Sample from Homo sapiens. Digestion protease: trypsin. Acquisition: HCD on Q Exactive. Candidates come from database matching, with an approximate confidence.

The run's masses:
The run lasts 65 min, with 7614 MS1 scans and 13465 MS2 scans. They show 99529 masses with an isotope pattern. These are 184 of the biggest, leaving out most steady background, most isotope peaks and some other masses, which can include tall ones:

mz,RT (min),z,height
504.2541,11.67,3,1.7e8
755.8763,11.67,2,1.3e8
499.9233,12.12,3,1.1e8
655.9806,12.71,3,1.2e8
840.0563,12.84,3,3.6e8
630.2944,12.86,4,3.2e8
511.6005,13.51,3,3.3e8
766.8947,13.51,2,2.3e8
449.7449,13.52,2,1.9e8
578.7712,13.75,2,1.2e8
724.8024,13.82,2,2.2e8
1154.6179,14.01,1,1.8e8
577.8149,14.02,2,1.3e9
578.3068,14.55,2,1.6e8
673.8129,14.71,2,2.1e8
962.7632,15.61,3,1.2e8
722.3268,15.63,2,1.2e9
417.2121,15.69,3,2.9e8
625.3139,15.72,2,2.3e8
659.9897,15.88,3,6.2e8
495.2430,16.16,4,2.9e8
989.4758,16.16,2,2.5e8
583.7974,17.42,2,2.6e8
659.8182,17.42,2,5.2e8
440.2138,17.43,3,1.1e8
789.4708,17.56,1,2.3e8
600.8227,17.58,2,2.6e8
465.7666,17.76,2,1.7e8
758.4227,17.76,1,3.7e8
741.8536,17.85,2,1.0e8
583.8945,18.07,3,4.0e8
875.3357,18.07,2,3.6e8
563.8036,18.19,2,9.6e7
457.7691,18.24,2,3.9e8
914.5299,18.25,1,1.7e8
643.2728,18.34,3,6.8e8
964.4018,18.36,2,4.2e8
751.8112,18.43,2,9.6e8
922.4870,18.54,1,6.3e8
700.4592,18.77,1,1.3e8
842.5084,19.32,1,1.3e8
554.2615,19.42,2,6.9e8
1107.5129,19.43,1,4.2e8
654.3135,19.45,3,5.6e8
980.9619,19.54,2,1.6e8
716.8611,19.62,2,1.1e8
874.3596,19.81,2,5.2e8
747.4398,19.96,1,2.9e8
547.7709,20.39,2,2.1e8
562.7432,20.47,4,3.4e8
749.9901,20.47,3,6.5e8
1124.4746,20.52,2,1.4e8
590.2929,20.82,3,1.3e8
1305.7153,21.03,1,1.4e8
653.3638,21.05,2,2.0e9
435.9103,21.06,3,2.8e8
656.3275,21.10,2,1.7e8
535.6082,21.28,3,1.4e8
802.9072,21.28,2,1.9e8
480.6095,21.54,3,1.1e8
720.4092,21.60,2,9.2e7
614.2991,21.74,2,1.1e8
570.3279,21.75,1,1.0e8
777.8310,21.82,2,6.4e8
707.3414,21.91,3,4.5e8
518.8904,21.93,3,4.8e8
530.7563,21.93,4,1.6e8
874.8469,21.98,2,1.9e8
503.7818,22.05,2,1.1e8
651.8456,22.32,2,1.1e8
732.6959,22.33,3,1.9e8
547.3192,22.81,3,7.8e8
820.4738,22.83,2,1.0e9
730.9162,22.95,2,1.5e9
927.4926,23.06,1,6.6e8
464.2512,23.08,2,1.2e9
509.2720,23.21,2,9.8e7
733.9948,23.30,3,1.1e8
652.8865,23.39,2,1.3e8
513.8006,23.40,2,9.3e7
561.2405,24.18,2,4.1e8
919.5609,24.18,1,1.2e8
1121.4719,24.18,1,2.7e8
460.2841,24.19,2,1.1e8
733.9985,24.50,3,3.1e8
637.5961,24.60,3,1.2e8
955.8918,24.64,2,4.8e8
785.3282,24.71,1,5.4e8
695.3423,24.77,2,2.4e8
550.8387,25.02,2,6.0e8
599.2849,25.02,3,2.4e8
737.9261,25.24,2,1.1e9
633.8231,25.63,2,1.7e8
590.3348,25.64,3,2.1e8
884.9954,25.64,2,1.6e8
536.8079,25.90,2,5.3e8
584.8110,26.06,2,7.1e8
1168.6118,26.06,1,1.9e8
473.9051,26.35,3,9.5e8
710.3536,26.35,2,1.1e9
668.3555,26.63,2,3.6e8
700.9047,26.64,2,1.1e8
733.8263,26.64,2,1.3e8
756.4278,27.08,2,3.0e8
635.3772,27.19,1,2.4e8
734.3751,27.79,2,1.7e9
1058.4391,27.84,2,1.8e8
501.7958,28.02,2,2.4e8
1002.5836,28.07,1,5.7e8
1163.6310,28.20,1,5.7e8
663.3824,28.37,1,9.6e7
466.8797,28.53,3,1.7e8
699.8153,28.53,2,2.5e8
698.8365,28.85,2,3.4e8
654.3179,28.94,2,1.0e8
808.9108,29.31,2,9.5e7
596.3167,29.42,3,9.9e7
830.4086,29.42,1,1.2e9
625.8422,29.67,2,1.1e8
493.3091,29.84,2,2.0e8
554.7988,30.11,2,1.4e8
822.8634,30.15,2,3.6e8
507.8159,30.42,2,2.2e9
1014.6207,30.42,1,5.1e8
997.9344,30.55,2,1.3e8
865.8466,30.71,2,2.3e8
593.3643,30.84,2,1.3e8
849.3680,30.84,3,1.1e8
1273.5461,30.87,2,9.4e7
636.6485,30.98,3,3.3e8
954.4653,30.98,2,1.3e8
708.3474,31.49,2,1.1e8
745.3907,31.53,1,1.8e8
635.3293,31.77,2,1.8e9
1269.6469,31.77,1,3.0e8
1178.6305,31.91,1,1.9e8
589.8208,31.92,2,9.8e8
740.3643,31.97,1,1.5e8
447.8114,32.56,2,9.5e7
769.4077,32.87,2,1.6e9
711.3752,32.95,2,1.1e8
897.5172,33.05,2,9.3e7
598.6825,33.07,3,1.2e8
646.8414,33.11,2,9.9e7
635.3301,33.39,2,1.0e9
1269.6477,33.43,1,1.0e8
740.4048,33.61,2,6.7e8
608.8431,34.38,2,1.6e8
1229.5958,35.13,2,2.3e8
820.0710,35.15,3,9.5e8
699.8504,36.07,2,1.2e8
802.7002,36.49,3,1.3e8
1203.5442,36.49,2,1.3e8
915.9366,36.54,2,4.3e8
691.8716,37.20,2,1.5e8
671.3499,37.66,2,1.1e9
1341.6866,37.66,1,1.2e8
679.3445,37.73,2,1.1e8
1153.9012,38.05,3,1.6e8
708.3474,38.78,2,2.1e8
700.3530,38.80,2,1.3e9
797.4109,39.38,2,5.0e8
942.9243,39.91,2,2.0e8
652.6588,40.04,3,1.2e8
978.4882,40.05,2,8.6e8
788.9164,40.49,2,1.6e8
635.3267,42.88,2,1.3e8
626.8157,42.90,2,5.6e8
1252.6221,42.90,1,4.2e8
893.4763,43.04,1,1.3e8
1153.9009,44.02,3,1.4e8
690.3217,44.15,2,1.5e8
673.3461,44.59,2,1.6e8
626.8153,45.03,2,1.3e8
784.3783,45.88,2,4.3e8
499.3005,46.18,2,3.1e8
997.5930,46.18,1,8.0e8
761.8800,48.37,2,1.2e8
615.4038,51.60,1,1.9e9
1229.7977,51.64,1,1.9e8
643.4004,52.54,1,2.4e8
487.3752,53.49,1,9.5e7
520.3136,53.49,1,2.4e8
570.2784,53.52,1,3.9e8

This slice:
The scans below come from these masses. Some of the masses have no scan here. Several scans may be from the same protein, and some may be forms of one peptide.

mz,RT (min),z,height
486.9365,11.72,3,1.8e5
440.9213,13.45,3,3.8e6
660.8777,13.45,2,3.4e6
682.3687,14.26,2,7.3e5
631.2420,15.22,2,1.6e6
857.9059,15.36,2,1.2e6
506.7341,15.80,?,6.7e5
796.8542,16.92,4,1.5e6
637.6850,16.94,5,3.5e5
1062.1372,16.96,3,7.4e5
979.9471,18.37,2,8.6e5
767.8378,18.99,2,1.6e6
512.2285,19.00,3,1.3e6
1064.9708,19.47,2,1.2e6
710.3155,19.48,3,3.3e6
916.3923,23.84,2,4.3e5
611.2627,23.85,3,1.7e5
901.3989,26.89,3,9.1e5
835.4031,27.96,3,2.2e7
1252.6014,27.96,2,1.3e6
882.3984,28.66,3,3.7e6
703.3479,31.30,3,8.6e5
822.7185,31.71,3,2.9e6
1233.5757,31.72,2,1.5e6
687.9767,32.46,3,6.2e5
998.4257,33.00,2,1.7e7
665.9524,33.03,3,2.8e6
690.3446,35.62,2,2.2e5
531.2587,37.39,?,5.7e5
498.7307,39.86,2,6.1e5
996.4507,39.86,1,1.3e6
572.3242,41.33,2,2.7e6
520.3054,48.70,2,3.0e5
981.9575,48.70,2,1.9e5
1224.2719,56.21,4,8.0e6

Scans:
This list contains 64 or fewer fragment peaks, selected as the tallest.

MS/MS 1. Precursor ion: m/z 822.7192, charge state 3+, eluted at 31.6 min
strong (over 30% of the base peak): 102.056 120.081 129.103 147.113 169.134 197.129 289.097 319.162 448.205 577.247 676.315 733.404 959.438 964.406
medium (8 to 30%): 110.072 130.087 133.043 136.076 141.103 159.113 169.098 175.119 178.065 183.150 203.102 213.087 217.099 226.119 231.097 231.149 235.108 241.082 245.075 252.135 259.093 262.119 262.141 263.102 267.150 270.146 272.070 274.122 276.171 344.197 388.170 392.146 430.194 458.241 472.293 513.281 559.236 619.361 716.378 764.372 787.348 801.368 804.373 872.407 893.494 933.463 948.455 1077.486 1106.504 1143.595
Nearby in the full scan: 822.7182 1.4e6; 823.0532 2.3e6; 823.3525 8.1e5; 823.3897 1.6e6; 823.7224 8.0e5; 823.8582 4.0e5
Suggested sequence: KFPVFNPATEEELC(cam)QVEEGDK, probability 99%
Peak assignments: [(147.113, "y1"), (262.141, "y2"), (319.162, "y3"), (448.205, "y4"), (577.247, "y5"), (676.315, "y6"), (804.373, "y7"), (964.406, "y8"), (1077.486, "y9"), (276.171, "b2"), (472.293, "b4"), (619.361, "b5"), (733.404, "b6"), (129.103, "y1-H2O"), (130.087, "y1-NH3"), (430.194, "y4-H2O"), (559.236, "y5-H2O"), (787.348, "y7-NH3"), (716.378, "b6-NH3"), (252.135, "int. PAT-H2O"), (270.146, "int. PAT"), (344.197, "int. FPV"), (458.241, "int. PVFN"), (102.056, "immonium E"), (120.081, "immonium F"), (133.043, "immonium C(cam)")]

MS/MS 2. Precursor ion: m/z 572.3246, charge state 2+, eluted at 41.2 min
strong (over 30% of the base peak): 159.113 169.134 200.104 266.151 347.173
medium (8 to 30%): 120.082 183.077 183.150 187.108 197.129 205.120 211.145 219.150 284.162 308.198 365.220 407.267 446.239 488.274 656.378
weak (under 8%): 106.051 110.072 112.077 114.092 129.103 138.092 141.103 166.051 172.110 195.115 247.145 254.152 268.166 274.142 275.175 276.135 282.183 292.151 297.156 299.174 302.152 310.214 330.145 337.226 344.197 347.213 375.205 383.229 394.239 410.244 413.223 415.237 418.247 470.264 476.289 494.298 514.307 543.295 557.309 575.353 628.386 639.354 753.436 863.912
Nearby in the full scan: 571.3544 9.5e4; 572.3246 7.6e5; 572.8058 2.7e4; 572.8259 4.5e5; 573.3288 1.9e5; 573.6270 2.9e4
Suggested sequence: AQFVPLPVSVS, probability 99%
Peak assignments: [(106.051, "y1"), (205.120, "y2"), (292.151, "y3"), (488.274, "y5"), (200.104, "b2"), (347.173, "b3"), (446.239, "b4"), (543.295, "b5"), (656.378, "b6"), (753.436, "b7"), (187.108, "y2-H2O"), (274.142, "y3-H2O"), (470.264, "y5-H2O"), (183.077, "b2-NH3"), (330.145, "b3-NH3"), (639.354, "b6-NH3"), (172.110, "a2"), (418.247, "a4"), (628.386, "a6"), (169.134, "int. VP-CO"), (183.150, "int. PL-CO"), (197.129, "int. VP"), (211.145, "int. PL"), (219.150, "int. FV-CO"), (247.145, "int. FV"), (266.151, "int. PVS-H2O"), (276.135, "int. QF"), (284.162, "int. PVS"), (308.198, "int. PLP"), (310.214, "int. VPL"), (344.197, "int. FVP"), (375.205, "int. QFV"), (383.229, "int. PVSV"), (407.267, "int. VPLP"), (494.298, "int. PLPVS"), (120.082, "immonium F")]

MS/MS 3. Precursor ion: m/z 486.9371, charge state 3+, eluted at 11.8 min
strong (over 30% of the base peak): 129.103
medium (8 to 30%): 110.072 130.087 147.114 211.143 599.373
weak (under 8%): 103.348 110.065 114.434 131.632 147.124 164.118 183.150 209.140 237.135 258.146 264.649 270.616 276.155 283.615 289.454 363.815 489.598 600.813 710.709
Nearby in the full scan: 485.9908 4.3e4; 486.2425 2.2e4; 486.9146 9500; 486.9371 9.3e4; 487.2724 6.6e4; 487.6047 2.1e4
Suggested sequence: not identified

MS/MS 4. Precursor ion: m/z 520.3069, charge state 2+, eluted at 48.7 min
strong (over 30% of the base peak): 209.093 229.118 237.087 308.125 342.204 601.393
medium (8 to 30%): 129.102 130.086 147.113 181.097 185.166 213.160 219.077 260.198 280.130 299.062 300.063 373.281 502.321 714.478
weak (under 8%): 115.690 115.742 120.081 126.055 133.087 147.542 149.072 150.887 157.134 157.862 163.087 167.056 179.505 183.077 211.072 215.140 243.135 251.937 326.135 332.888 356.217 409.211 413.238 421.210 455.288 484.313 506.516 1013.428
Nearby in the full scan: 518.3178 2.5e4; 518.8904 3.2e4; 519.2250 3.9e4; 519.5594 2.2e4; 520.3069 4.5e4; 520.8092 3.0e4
Suggested sequence: no peptide assigned

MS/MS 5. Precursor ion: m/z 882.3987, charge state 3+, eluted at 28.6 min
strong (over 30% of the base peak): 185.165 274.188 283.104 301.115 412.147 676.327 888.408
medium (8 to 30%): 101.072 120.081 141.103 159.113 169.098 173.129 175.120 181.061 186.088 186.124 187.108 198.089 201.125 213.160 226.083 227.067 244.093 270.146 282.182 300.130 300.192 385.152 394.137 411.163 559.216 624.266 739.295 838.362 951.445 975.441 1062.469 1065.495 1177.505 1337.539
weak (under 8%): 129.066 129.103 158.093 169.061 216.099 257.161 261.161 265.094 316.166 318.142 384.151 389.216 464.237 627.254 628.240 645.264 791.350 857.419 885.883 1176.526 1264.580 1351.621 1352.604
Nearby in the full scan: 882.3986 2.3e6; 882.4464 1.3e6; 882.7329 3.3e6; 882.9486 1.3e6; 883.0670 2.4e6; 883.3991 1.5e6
Suggested sequence: QDGQFSVLFTK(cam)C(cam)DSSPDSAEDVR, probability 70%
Peak assignments: [(175.120, "y1"), (274.188, "y2"), (389.216, "y3"), (676.327, "y6"), (791.350, "y7"), (888.408, "y8"), (975.441, "y9"), (1062.469, "y10"), (1177.505, "y11"), (1337.539, "y12"), (885.883, "y15 2+"), (244.093, "b2"), (301.115, "b3"), (158.093, "y1-NH3"), (257.161, "y2-NH3"), (226.083, "b2-H2O"), (227.067, "b2-NH3"), (283.104, "b3-H2O"), (411.163, "b4-H2O"), (412.147, "b4-NH3"), (559.216, "b5-NH3"), (645.264, "b6-H2O"), (857.419, "b8-H2O"), (101.072, "a1"), (216.099, "a2"), (159.113, "int. SV-CO"), (169.098, "int. SV-H2O"), (185.165, "int. VL-CO"), (186.088, "int. GQ"), (187.108, "int. SV"), (213.160, "int. VL"), (261.161, "int. LF"), (282.182, "int. SVL-H2O"), (300.192, "int. SVL"), (120.081, "immonium F")]

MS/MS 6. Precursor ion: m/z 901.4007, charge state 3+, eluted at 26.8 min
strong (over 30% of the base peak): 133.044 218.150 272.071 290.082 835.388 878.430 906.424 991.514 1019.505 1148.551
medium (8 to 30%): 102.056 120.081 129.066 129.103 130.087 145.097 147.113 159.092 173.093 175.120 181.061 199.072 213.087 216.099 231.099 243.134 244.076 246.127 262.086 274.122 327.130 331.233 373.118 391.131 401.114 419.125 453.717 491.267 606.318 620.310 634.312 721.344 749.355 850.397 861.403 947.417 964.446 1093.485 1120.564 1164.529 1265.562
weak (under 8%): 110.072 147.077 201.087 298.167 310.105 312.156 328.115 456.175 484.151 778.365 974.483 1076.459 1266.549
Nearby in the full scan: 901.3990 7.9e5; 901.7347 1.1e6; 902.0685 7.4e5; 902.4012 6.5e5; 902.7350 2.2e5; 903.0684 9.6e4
Suggested sequence: RWSGFSGGAIEC(cam)ETAENTEEC(cam)IAK, probability 99%
Peak assignments: [(147.113, "y1"), (218.150, "y2"), (331.233, "y3"), (491.267, "y4"), (620.310, "y5"), (749.355, "y6"), (850.397, "y7"), (964.446, "y8"), (1093.485, "y9"), (1164.529, "y10"), (1265.562, "y11"), (634.312, "b5"), (721.344, "b6"), (778.365, "b7"), (835.388, "b8"), (906.424, "b9"), (453.717, "b9 2+"), (1019.505, "b10"), (1148.551, "b11"), (129.103, "y1-H2O"), (130.087, "y1-NH3"), (947.417, "y8-NH3"), (1076.459, "y9-NH3"), (606.318, "a5"), (878.430, "a9"), (991.514, "a10"), (1120.564, "a11"), (129.066, "int. GA"), (145.097, "int. TA-CO"), (173.093, "int. TA"), (201.087, "int. AE"), (213.087, "int. ET-H2O"), (216.099, "int. NT"), (231.099, "int. ET"), (243.134, "int. IE"), (246.127, "int. C(cam)I-CO"), (262.086, "int. EC(cam)-CO"), (272.071, "int. EC(cam)-H2O"), (274.122, "int. C(cam)I"), (290.082, "int. EC(cam)"), (373.118, "int. C(cam)ET-H2O"), (391.131, "int. C(cam)ET"), (401.114, "int. EC(cam)E-H2O"), (419.125, "int. EC(cam)E"), (102.056, "immonium E"), (120.081, "immonium F"), (133.044, "immonium C(cam)"), (159.092, "immonium W")]

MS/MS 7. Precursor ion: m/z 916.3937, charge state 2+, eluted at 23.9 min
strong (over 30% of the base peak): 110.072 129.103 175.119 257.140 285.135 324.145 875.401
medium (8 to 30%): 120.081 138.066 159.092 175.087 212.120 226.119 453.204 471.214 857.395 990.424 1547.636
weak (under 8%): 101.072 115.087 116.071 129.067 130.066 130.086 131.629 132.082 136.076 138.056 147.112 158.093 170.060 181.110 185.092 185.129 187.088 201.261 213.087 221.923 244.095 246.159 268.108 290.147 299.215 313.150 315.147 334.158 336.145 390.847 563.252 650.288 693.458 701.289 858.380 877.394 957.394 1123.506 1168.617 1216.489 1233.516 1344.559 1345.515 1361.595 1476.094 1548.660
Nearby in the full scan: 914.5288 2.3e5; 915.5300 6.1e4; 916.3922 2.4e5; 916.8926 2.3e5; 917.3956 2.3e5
Suggested sequence: HFWQQDDPQSSWDR, probability 99%
Peak assignments: [(175.119, "y1"), (290.147, "y2"), (563.252, "y4"), (650.288, "y5"), (875.401, "y7"), (990.424, "y8"), (1233.516, "y10"), (1361.595, "y11"), (1547.636, "y12"), (285.135, "b2"), (471.214, "b3"), (957.394, "b7"), (158.093, "y1-NH3"), (857.395, "y7-H2O"), (858.380, "y7-NH3"), (1216.489, "y10-NH3"), (1344.559, "y11-NH3"), (453.204, "b3-H2O"), (257.140, "a2"), (185.092, "int. DP-CO"), (213.087, "int. DP"), (226.119, "int. PQ"), (244.095, "int. QD"), (313.150, "int. PQS"), (315.147, "int. WQ"), (334.158, "int. FW"), (701.289, "int. PQSSWD"), (101.072, "immonium Q"), (110.072, "immonium H"), (120.081, "immonium F"), (159.092, "immonium W")]

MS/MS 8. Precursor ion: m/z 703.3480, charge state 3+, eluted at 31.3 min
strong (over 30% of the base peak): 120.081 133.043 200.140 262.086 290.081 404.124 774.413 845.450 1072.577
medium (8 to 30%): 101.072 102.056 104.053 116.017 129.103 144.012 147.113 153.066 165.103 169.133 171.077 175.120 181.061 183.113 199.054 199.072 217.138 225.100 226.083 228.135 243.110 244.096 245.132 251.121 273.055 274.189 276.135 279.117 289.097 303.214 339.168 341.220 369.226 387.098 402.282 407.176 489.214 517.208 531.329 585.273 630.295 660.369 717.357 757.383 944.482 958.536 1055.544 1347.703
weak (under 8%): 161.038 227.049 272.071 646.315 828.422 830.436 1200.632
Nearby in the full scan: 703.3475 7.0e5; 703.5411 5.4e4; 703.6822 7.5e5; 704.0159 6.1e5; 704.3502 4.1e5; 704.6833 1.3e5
Suggested sequence: C(cam)ENLIMFQNLANEEVRK, probability 99%
Peak assignments: [(147.113, "y1"), (303.214, "y2"), (402.282, "y3"), (531.329, "y4"), (660.369, "y5"), (774.413, "y6"), (845.450, "y7"), (958.536, "y8"), (1072.577, "y9"), (1200.632, "y10"), (1347.703, "y11"), (290.081, "b2"), (404.124, "b3"), (517.208, "b4"), (630.295, "b5"), (129.103, "y1-H2O"), (757.383, "y6-NH3"), (828.422, "y7-NH3"), (1055.544, "y9-NH3"), (272.071, "b2-H2O"), (387.098, "b3-NH3"), (133.043, "a1"), (262.086, "a2"), (489.214, "a4"), (200.140, "int. NL-CO"), (217.138, "int. IM-CO"), (226.083, "int. EN-H2O"), (228.135, "int. NL"), (243.110, "int. QN"), (244.096, "int. EN"), (245.132, "int. IM"), (251.121, "int. MF-CO"), (276.135, "int. FQ"), (279.117, "int. MF"), (341.220, "int. NLI"), (407.176, "int. MFQ"), (101.072, "immonium Q"), (102.056, "immonium E"), (104.053, "immonium M"), (120.081, "immonium F")]

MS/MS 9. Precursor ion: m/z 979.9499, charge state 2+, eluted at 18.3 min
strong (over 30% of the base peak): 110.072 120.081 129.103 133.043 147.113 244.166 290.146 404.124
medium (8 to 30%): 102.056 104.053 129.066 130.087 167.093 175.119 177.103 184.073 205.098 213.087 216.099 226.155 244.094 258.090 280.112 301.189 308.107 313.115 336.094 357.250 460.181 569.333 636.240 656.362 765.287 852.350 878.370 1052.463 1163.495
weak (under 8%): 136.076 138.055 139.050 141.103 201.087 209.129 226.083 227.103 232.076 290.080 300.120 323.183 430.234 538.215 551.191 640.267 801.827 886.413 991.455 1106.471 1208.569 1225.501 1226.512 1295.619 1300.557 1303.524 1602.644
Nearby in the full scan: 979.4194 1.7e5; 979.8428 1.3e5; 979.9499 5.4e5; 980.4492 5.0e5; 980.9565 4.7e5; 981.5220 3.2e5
Suggested sequence: NEC(cam)FLSHK(cam)DDSPDLPK, probability 45%; else NEC(cam)FLSH(cam)KDDSPDLPK, probability 25%
Peak assignments (best match): [(147.113, "y1"), (244.166, "y2"), (357.250, "y3"), (569.333, "y5"), (656.362, "y6"), (886.413, "y8"), (1295.619, "y11"), (244.094, "b2"), (404.124, "b3"), (551.191, "b4"), (1303.524, "b10"), (1602.644, "b13"), (801.827, "b13 2+"), (129.103, "y1-H2O"), (130.087, "y1-NH3"), (226.155, "y2-H2O"), (226.083, "b2-H2O"), (216.099, "a2"), (213.087, "int. PD"), (280.112, "int. C(cam)F-CO"), (290.080, "int. EC(cam)"), (300.120, "int. DSP"), (308.107, "int. C(cam)F"), (323.183, "int. HK(cam)"), (102.056, "immonium E"), (110.072, "immonium H"), (120.081, "immonium F"), (133.043, "immonium C(cam)")]

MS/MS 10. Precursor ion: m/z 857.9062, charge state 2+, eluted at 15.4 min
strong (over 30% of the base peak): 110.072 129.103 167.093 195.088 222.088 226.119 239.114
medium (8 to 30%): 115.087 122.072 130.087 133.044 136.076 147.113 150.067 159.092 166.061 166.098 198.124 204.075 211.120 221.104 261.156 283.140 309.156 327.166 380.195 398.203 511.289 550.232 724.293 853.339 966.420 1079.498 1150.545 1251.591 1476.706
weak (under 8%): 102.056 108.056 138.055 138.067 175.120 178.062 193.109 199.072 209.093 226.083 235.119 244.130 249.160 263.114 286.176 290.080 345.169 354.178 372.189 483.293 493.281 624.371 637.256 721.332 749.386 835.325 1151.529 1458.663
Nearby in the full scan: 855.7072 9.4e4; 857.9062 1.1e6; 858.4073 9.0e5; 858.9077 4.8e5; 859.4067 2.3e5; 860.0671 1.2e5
Suggested sequence: THPQTALLESSC(cam)ENK, probability 99%
Peak assignments: [(147.113, "y1"), (261.156, "y2"), (550.232, "y4"), (637.256, "y5"), (724.293, "y6"), (853.339, "y7"), (966.420, "y8"), (1079.498, "y9"), (1150.545, "y10"), (1251.591, "y11"), (1476.706, "y13"), (239.114, "b2"), (749.386, "b7"), (129.103, "y1-H2O"), (130.087, "y1-NH3"), (244.130, "y2-NH3"), (372.189, "y3-H2O"), (835.325, "y7-H2O"), (221.104, "b2-H2O"), (211.120, "a2"), (198.124, "int. PQ-CO"), (226.119, "int. PQ"), (235.119, "int. HP"), (286.176, "int. TAL"), (290.080, "int. C(cam)E"), (309.156, "int. PQT-H2O"), (327.166, "int. PQT"), (398.203, "int. PQTA"), (511.289, "int. PQTAL"), (624.371, "int. PQTALL"), (102.056, "immonium E"), (110.072, "immonium H"), (133.044, "immonium C(cam)")]

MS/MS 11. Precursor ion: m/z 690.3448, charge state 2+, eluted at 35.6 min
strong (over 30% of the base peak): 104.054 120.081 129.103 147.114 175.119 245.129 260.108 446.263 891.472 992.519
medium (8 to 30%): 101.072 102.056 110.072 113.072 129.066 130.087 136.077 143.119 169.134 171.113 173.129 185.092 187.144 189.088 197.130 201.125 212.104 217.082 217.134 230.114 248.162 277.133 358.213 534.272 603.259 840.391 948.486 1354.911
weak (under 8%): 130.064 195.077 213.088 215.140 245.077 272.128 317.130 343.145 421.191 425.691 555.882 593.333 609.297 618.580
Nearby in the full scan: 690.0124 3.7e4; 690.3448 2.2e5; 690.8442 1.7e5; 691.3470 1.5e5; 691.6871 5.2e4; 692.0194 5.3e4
Suggested sequence: AGMQTPFLIMDR, probability 99%
Peak assignments: [(175.119, "y1"), (421.191, "y3"), (534.272, "y4"), (891.472, "y7"), (992.519, "y8"), (129.066, "b2"), (260.108, "b3"), (101.072, "a2"), (212.104, "int. QT-H2O"), (217.134, "int. PF-CO"), (230.114, "int. QT"), (245.129, "int. PF"), (317.130, "int. GMQ"), (358.213, "int. PFL"), (104.054, "immonium M"), (120.081, "immonium F")]

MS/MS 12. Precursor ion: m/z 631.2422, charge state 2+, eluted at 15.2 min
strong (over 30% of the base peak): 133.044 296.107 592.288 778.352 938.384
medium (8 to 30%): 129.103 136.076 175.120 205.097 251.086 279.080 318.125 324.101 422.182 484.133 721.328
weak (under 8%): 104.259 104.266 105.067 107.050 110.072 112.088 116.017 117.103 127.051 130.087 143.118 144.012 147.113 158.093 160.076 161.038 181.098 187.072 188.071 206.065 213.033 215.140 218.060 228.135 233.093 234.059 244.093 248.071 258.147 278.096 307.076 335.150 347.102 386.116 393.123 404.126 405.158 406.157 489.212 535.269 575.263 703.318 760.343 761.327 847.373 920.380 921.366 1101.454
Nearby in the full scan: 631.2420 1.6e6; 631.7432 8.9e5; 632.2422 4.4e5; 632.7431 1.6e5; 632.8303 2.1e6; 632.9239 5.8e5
Suggested sequence: C(cam)YC(cam)GEGLSC(cam)R, probability 99%
Peak assignments: [(175.120, "y1"), (335.150, "y2"), (422.182, "y3"), (535.269, "y4"), (592.288, "y5"), (721.328, "y6"), (778.352, "y7"), (938.384, "y8"), (1101.454, "y9"), (324.101, "b2"), (484.133, "b3"), (158.093, "y1-NH3"), (318.125, "y2-NH3"), (405.158, "y3-NH3"), (575.263, "y5-NH3"), (703.318, "y6-H2O"), (760.343, "y7-H2O"), (761.327, "y7-NH3"), (920.380, "y8-H2O"), (133.044, "a1"), (296.107, "a2"), (187.072, "int. GE"), (218.060, "int. C(cam)G"), (244.093, "int. GEG"), (248.071, "int. SC(cam)"), (258.147, "int. GLS"), (347.102, "int. C(cam)GE"), (404.126, "int. C(cam)GEG"), (112.088, "immonium R-NH3"), (136.076, "immonium Y")]

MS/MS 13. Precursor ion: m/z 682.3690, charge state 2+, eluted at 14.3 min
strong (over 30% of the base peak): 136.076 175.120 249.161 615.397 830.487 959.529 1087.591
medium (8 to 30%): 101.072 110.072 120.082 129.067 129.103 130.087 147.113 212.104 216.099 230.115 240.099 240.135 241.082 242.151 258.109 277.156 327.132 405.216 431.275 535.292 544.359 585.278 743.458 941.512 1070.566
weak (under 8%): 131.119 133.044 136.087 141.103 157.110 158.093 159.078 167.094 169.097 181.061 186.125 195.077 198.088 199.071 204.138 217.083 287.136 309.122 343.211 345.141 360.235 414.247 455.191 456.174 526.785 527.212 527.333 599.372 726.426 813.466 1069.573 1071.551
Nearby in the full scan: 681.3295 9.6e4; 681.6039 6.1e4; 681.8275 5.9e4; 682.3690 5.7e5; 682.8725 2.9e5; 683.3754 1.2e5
Suggested sequence: YIQESQALAK(cam)R, probability 90%
Peak assignments: [(175.120, "y1"), (360.235, "y2"), (431.275, "y3"), (544.359, "y4"), (615.397, "y5"), (743.458, "y6"), (830.487, "y7"), (959.529, "y8"), (1087.591, "y9"), (277.156, "b2"), (405.216, "b3"), (157.110, "y1-H2O"), (158.093, "y1-NH3"), (343.211, "y2-NH3"), (414.247, "y3-NH3"), (527.333, "y4-NH3"), (726.426, "y6-NH3"), (813.466, "y7-NH3"), (941.512, "y8-H2O"), (1069.573, "y9-H2O"), (1070.566, "y9-NH3"), (535.292, "y9-H2O 2+"), (249.161, "a2"), (198.088, "int. SQ-H2O"), (199.071, "int. ES-H2O"), (216.099, "int. SQ"), (217.083, "int. ES"), (230.115, "int. QE-CO"), (240.099, "int. QE-H2O"), (242.151, "int. IQ"), (258.109, "int. QE"), (287.136, "int. SQA"), (327.132, "int. QES-H2O"), (345.141, "int. QES"), (101.072, "immonium Q"), (136.076, "immonium Y")]

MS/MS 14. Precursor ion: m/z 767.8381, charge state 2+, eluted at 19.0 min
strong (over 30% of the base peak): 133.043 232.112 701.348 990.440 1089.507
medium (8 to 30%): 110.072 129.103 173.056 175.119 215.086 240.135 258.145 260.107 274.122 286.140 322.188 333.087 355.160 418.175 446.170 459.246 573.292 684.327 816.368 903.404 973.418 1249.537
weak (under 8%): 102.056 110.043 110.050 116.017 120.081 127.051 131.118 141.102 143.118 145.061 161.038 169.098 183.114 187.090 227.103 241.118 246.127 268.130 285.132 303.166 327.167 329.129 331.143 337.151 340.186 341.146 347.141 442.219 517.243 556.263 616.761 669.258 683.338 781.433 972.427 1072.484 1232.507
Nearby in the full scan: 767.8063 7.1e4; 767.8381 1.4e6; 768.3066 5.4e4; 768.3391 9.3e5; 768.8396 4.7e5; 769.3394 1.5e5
Suggested sequence: N(deam)GIC(cam)VSSDQNHFR, probability 98%
Peak assignments: [(175.119, "y1"), (322.188, "y2"), (459.246, "y3"), (573.292, "y4"), (701.348, "y5"), (816.368, "y6"), (903.404, "y7"), (990.440, "y8"), (1089.507, "y9"), (1249.537, "y10"), (173.056, "b2"), (286.140, "b3"), (446.170, "b4"), (442.219, "y3-NH3"), (556.263, "y4-NH3"), (684.327, "y5-NH3"), (972.427, "y8-H2O"), (973.418, "y8-NH3"), (1072.484, "y9-NH3"), (1232.507, "y10-NH3"), (616.761, "y10-NH3 2+"), (268.130, "b3-H2O"), (145.061, "a2"), (258.145, "a3"), (418.175, "a4"), (232.112, "int. C(cam)V-CO"), (246.127, "int. IC(cam)-CO"), (260.107, "int. C(cam)V"), (274.122, "int. IC(cam)"), (329.129, "int. C(cam)VS-H2O"), (331.143, "int. GIC(cam)"), (347.141, "int. C(cam)VS"), (110.072, "immonium H"), (120.081, "immonium F"), (133.043, "immonium C(cam)")]

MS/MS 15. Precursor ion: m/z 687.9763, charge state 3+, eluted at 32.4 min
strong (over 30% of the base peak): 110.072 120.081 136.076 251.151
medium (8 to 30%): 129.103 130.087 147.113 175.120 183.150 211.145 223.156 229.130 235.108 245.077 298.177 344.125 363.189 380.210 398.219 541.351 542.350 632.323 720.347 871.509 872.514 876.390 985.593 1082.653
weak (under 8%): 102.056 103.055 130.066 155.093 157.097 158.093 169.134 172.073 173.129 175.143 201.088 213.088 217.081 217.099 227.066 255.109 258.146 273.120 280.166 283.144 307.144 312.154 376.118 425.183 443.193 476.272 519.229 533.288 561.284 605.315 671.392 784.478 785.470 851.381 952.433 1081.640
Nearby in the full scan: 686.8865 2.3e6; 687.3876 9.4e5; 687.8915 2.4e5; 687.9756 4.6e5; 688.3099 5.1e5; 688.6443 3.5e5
Suggested sequence: HLFYAEDFSTMDEISEK, probability 99%
Peak assignments: [(147.113, "y1"), (363.189, "y3"), (476.272, "y4"), (605.315, "y5"), (720.347, "y6"), (851.381, "y7"), (952.433, "y8"), (251.151, "b2"), (398.219, "b3"), (561.284, "b4"), (632.323, "b5"), (876.390, "b7"), (129.103, "y1-H2O"), (130.087, "y1-NH3"), (258.146, "y2-H2O"), (380.210, "b3-H2O"), (223.156, "a2"), (533.288, "a4"), (201.088, "int. AE"), (217.081, "int. SE"), (227.066, "int. ED-H2O"), (235.108, "int. YA"), (245.077, "int. ED"), (376.118, "int. MDE"), (102.056, "immonium E"), (110.072, "immonium H"), (120.081, "immonium F"), (136.076, "immonium Y")]

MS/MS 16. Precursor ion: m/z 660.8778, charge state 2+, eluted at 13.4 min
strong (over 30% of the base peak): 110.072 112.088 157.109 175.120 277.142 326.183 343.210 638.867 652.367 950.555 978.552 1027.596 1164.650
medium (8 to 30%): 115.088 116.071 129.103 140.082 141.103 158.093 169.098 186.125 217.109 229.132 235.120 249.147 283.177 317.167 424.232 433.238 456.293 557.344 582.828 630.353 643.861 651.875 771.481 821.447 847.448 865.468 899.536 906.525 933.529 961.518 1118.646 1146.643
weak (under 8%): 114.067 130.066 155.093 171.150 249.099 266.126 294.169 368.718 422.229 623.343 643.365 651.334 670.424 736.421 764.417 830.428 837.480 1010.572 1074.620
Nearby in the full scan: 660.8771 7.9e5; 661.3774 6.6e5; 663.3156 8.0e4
Suggested sequence: RHQQTITIPAR, probability 99%
Peak assignments: [(175.120, "y1"), (343.210, "y3"), (456.293, "y4"), (557.344, "y5"), (670.424, "y6"), (771.481, "y7"), (899.536, "y8"), (1027.596, "y9"), (1164.650, "y10"), (582.828, "y10 2+"), (294.169, "b2"), (422.229, "b3"), (651.334, "b5"), (764.417, "b6"), (865.468, "b7"), (433.238, "b7 2+"), (978.552, "b8"), (1146.643, "b10"), (157.109, "y1-H2O"), (158.093, "y1-NH3"), (229.132, "y2-NH3"), (326.183, "y3-NH3"), (1010.572, "y9-NH3"), (277.142, "b2-NH3"), (317.167, "b5-H2O 2+"), (847.448, "b7-H2O"), (424.232, "b7-H2O 2+"), (961.518, "b8-NH3"), (623.343, "a5"), (736.421, "a6"), (950.555, "a8"), (1118.646, "a10"), (651.875, "prec-H2O 2+"), (652.367, "prec-NH3 2+"), (141.103, "int. PA-CO"), (169.098, "int. PA"), (266.126, "int. HQ"), (110.072, "immonium H"), (112.088, "immonium R-NH3")]

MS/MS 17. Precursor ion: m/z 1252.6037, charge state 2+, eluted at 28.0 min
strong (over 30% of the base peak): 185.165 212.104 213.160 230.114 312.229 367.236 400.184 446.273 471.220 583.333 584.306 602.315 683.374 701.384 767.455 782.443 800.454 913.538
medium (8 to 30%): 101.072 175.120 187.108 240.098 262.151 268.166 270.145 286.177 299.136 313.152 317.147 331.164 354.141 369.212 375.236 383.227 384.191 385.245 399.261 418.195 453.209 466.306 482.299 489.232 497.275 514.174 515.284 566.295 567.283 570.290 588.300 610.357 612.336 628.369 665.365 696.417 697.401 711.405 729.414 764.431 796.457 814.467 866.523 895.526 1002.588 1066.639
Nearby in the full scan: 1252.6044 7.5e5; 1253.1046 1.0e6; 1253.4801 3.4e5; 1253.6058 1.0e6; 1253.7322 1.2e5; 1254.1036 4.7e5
Suggested sequence: QQNC(cam)QGGFSSTQDTVVALHALSR, probability 90%
Peak assignments: [(175.120, "y1"), (262.151, "y2"), (375.236, "y3"), (446.273, "y4"), (583.333, "y5"), (696.417, "y6"), (767.455, "y7"), (866.523, "y8"), (1066.639, "y10"), (240.098, "b2-NH3"), (354.141, "b3-NH3"), (514.174, "b4-NH3"), (101.072, "a1"), (299.136, "int. STQ-H2O"), (317.147, "int. STQ")]

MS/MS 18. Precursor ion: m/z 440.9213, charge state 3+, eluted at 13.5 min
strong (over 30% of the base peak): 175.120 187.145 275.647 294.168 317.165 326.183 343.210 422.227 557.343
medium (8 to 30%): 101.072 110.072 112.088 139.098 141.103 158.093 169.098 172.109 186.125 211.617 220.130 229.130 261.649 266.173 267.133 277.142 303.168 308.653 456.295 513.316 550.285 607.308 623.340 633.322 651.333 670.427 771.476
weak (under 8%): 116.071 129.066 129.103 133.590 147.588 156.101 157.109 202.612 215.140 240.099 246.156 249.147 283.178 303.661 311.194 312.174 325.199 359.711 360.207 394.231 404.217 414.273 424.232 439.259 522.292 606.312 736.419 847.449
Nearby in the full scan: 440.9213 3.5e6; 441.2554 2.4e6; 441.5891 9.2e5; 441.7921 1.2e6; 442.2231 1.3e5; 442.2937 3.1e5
The same neutral mass as scan 16, at another charge and at about the same time. Recurring here: that scan's b3, b5, y1, y3, y4, y5, y6 and y7.
Suggested sequence: RHQQTITIPAR, probability 99%
Peak assignments: [(175.120, "y1"), (246.156, "y2"), (343.210, "y3"), (172.109, "y3 2+"), (456.295, "y4"), (557.343, "y5"), (670.427, "y6"), (771.476, "y7"), (294.168, "b2"), (147.588, "b2 2+"), (422.227, "b3"), (211.617, "b3 2+"), (550.285, "b4"), (275.647, "b4 2+"), (651.333, "b5"), (157.109, "y1-H2O"), (158.093, "y1-NH3"), (229.130, "y2-NH3"), (325.199, "y3-H2O"), (326.183, "y3-NH3"), (277.142, "b2-NH3"), (404.217, "b3-H2O"), (202.612, "b3-H2O 2+"), (267.133, "b4-NH3 2+"), (633.322, "b5-H2O"), (317.165, "b5-H2O 2+"), (847.449, "b7-H2O"), (424.232, "b7-H2O 2+"), (266.173, "a2"), (394.231, "a3"), (522.292, "a4"), (623.340, "a5"), (141.103, "int. PA-CO"), (169.098, "int. PA"), (187.145, "int. TI-CO"), (215.140, "int. TI"), (101.072, "immonium Q"), (110.072, "immonium H"), (112.088, "immonium R-NH3")]

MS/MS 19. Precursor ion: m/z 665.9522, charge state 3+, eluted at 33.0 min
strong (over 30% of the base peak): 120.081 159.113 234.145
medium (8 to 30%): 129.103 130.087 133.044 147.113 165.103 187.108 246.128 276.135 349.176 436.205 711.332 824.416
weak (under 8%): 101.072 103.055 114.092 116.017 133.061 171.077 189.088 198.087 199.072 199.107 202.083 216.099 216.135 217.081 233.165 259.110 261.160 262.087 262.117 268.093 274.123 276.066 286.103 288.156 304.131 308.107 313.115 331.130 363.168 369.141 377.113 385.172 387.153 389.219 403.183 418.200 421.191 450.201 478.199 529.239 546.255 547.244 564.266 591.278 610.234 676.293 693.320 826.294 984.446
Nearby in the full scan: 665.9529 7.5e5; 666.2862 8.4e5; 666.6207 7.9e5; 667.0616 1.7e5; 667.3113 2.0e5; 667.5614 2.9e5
Suggested sequence: SVTDC(cam)TSNFC(cam)LFQSN(deam)SK, probability 99%
Peak assignments: [(147.113, "y1"), (234.145, "y2"), (349.176, "y3"), (436.205, "y4"), (564.266, "y5"), (711.332, "y6"), (824.416, "y7"), (984.446, "y8"), (187.108, "b2"), (288.156, "b3"), (403.183, "b4"), (129.103, "y1-H2O"), (130.087, "y1-NH3"), (216.135, "y2-H2O"), (546.255, "y5-H2O"), (274.123, "y5-NH3 2+"), (693.320, "y6-H2O"), (385.172, "b4-H2O"), (159.113, "a2"), (171.077, "int. TS-H2O"), (189.088, "int. TS"), (198.087, "int. QS-H2O"), (199.072, "int. TD-H2O"), (202.083, "int. SN"), (216.099, "int. QS"), (217.081, "int. TD"), (233.165, "int. LF-CO"), (261.160, "int. LF"), (262.087, "int. C(cam)T"), (262.117, "int. NF"), (276.066, "int. DC(cam)"), (276.135, "int. FQ"), (308.107, "int. FC(cam)"), (363.168, "int. FQS"), (377.113, "int. TDC(cam)"), (389.219, "int. LFQ"), (421.191, "int. FC(cam)L"), (450.201, "int. TSNF"), (101.072, "immonium Q"), (120.081, "immonium F"), (133.044, "immonium C(cam)")]

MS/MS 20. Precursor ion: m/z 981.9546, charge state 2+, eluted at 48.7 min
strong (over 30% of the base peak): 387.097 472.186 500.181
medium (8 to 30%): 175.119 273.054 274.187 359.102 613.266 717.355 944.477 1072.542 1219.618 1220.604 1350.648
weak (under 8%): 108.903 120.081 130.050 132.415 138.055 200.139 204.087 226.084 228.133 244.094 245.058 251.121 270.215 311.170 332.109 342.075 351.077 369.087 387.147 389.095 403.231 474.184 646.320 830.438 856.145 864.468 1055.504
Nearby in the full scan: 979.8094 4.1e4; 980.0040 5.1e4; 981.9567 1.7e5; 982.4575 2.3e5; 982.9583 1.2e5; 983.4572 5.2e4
Suggested sequence: C(pyrocam)ENLIMFQNLANEEVR, probability 75%
Peak assignments: [(175.119, "y1"), (274.187, "y2"), (403.231, "y3"), (646.320, "y5"), (717.355, "y6"), (830.438, "y7"), (944.477, "y8"), (1072.542, "y9"), (1219.618, "y10"), (1350.648, "y11"), (273.054, "b2"), (387.097, "b3"), (500.181, "b4"), (613.266, "b5"), (1055.504, "y9-NH3"), (369.087, "b3-H2O"), (245.058, "a2"), (359.102, "a3"), (472.186, "a4"), (200.139, "int. NL-CO"), (226.084, "int. EN-H2O"), (228.133, "int. NL"), (244.094, "int. EN"), (120.081, "immonium F")]

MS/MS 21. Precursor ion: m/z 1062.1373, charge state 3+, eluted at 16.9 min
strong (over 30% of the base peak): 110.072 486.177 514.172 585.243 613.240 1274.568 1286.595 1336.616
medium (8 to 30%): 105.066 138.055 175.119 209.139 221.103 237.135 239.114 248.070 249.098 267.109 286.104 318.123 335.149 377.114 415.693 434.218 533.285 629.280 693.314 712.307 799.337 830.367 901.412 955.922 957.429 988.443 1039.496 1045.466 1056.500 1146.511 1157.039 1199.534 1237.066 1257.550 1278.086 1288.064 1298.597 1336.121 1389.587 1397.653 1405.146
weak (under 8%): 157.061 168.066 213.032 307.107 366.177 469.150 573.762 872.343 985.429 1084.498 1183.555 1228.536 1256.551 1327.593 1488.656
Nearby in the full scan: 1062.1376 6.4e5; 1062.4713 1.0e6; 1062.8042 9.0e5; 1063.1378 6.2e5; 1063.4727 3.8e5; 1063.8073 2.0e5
Suggested sequence: SC(cam)EHVVC(cam)PRPQSC(cam)VVDQTGSAHC(cam)VVC(cam)R, probability 99%
Peak assignments: [(175.119, "y1"), (335.149, "y2"), (434.218, "y3"), (533.285, "y4"), (693.314, "y5"), (830.367, "y6"), (415.693, "y6 2+"), (901.412, "y7"), (988.443, "y8"), (1045.466, "y9"), (1146.511, "y10"), (573.762, "y10 2+"), (1274.568, "y11"), (1389.587, "y12"), (1488.656, "y13"), (1157.039, "y20 2+"), (1237.066, "y21 2+"), (1286.595, "y22 2+"), (1336.121, "y23 2+"), (248.070, "b2"), (377.114, "b3"), (514.172, "b4"), (613.240, "b5"), (712.307, "b6"), (872.343, "b7"), (799.337, "b13 2+"), (955.922, "b16 2+"), (318.123, "y2-NH3"), (1256.551, "y11-H2O"), (1257.550, "y11-NH3"), (629.280, "y11-NH3 2+"), (1228.536, "y21-NH3 2+"), (1278.086, "y22-NH3 2+"), (1327.593, "y23-NH3 2+"), (486.177, "a4"), (585.243, "a5"), (209.139, "int. HV-CO"), (237.135, "int. HV"), (239.114, "int. EH-CO"), (249.098, "int. EH-H2O"), (267.109, "int. EH"), (366.177, "int. EHV"), (110.072, "immonium H"), (1336.616, "y23 2+ isotope")]

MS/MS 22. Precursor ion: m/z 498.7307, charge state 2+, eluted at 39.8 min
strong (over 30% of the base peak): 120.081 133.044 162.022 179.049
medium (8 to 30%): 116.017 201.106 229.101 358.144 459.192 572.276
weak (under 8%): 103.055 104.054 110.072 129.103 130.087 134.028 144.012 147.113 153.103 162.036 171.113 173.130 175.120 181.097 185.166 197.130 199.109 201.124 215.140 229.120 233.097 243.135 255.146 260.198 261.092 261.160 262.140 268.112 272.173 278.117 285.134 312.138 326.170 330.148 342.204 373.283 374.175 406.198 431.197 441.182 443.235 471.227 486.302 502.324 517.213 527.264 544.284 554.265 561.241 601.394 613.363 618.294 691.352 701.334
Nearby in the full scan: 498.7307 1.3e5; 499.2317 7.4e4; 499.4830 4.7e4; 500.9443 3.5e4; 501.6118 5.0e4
Suggested sequence: TPMEIFVC(cam), probability 99%
Peak assignments: [(179.049, "y1"), (278.117, "y2"), (199.109, "b2"), (330.148, "b3"), (459.192, "b4"), (572.276, "b5"), (181.097, "b2-H2O"), (312.138, "b3-H2O"), (441.182, "b4-H2O"), (554.265, "b5-H2O"), (701.334, "b6-H2O"), (171.113, "a2"), (431.197, "a4"), (544.284, "a5"), (201.106, "int. PM-CO"), (215.140, "int. EI-CO"), (229.101, "int. PM"), (233.097, "int. ME-CO"), (243.135, "int. EI"), (261.092, "int. ME"), (261.160, "int. IF"), (358.144, "int. PME"), (374.175, "int. MEI"), (471.227, "int. PMEI"), (618.294, "int. PMEIF"), (104.054, "immonium M"), (120.081, "immonium F"), (133.044, "immonium C(cam)")]

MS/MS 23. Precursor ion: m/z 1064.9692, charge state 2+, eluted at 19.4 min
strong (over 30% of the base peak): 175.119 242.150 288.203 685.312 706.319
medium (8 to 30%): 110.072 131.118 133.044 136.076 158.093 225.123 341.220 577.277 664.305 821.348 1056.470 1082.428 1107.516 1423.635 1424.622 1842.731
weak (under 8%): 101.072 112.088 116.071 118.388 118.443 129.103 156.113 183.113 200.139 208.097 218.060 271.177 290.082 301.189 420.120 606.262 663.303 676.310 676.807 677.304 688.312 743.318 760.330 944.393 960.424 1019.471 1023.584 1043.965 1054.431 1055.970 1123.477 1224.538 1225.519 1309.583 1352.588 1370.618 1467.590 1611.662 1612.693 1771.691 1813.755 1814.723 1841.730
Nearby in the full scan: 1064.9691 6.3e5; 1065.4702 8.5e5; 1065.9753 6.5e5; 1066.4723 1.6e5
Suggested sequence: LQVC(cam)GSDGATYRDEC(cam)ELR, probability 90%
Peak assignments: [(175.119, "y1"), (288.203, "y2"), (577.277, "y4"), (706.319, "y5"), (821.348, "y6"), (685.312, "y11 2+"), (944.393, "y16 2+"), (242.150, "b2"), (341.220, "b3"), (760.330, "b7"), (1423.635, "b13"), (1841.730, "b16"), (158.093, "y1-NH3"), (271.177, "y2-NH3"), (688.312, "y5-H2O"), (960.424, "y7-NH3"), (1123.477, "y8-NH3"), (1224.538, "y9-NH3"), (1352.588, "y11-NH3"), (676.310, "y11-H2O 2+"), (1611.662, "y14-NH3"), (1771.691, "y15-NH3"), (225.123, "b2-NH3"), (1813.755, "a16"), (1055.970, "prec-H2O 2+"), (1056.470, "prec-NH3 2+"), (218.060, "int. C(cam)G"), (290.082, "int. EC(cam)"), (420.120, "int. C(cam)GSD"), (101.072, "immonium Q"), (112.088, "immonium R-NH3"), (133.044, "immonium C(cam)"), (136.076, "immonium Y"), (676.807, "y11-H2O 2+ isotope"), (677.304, "y11-H2O 2+ 2nd isotope"), (1842.731, "b16 isotope")]

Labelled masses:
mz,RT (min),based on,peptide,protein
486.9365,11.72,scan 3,unknown,-
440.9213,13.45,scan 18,RHQQTITIPAR,-
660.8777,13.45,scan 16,RHQQTITIPAR,-
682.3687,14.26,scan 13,YIQESQALAK(cam)R,-
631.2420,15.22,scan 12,C(cam)YC(cam)GEGLSC(cam)R,DKK1
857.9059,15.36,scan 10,THPQTALLESSC(cam)ENK,MATN2
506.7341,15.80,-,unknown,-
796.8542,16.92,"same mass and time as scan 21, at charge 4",SC(cam)EHVVC(cam)PRPQSC(cam)VVDQTGSAHC(cam)VVC(cam)R,FSTL3
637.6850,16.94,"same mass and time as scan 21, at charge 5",SC(cam)EHVVC(cam)PRPQSC(cam)VVDQTGSAHC(cam)VVC(cam)R,FSTL3
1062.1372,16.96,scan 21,SC(cam)EHVVC(cam)PRPQSC(cam)VVDQTGSAHC(cam)VVC(cam)R,FSTL3
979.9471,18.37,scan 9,NEC(cam)FLSHK(cam)DDSPDLPK (only a guess),-
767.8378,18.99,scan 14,N(deam)GIC(cam)VSSDQNHFR,DKK1
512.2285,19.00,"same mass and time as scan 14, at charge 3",N(deam)GIC(cam)VSSDQNHFR,DKK1
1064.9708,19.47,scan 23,LQVC(cam)GSDGATYRDEC(cam)ELR,FSTL3
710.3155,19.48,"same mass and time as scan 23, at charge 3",LQVC(cam)GSDGATYRDEC(cam)ELR,FSTL3
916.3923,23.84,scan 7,HFWQQDDPQSSWDR,-
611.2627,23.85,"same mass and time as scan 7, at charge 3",HFWQQDDPQSSWDR,-
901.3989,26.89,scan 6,RWSGFSGGAIEC(cam)ETAENTEEC(cam)IAK,-
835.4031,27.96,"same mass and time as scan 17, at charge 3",QQNC(cam)QGGFSSTQDTVVALHALSR,-
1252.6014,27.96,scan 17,QQNC(cam)QGGFSSTQDTVVALHALSR,-
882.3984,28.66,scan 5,QDGQFSVLFTK(cam)C(cam)DSSPDSAEDVR (uncertain),-
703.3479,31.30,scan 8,C(cam)ENLIMFQNLANEEVRK,MATN2
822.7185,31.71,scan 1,KFPVFNPATEEELC(cam)QVEEGDK,ALDH1A1
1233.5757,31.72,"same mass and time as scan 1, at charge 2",KFPVFNPATEEELC(cam)QVEEGDK,ALDH1A1
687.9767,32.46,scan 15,HLFYAEDFSTMDEISEK,MATN2
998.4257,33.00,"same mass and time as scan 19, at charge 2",SVTDC(cam)TSNFC(cam)LFQSN(deam)SK,-
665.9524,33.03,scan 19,SVTDC(cam)TSNFC(cam)LFQSN(deam)SK,-
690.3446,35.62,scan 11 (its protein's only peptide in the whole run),AGMQTPFLIMDR,F5 (rests on one peptide)
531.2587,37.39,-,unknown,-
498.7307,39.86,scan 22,TPMEIFVC(cam),-
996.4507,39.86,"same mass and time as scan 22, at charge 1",TPMEIFVC(cam),-
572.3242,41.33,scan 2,AQFVPLPVSVS,-
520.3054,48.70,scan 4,unknown,-
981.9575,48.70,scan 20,C(pyrocam)ENLIMFQNLANEEVR (uncertain),"MATN2, if the peptide is right"
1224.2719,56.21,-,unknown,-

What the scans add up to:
- Scans 8, 10 and 15: 3 peptides of Matrilin-2 (MATN2, O00339). These scans cover residues 40-54, 813-829 and 918-934 of its 956 residues. Scan 20 may belong here too.
- Scans 12 and 14: 2 peptides of Dickkopf-related protein 1 (DKK1, O94907). These scans cover residues 135-147 and 237-246 of its 266 residues.
- Scans 21 and 23: 2 peptides of Follistatin-related protein 3 (FSTL3, O95633). These scans cover residues 132-149 and 170-196 of its 263 residues.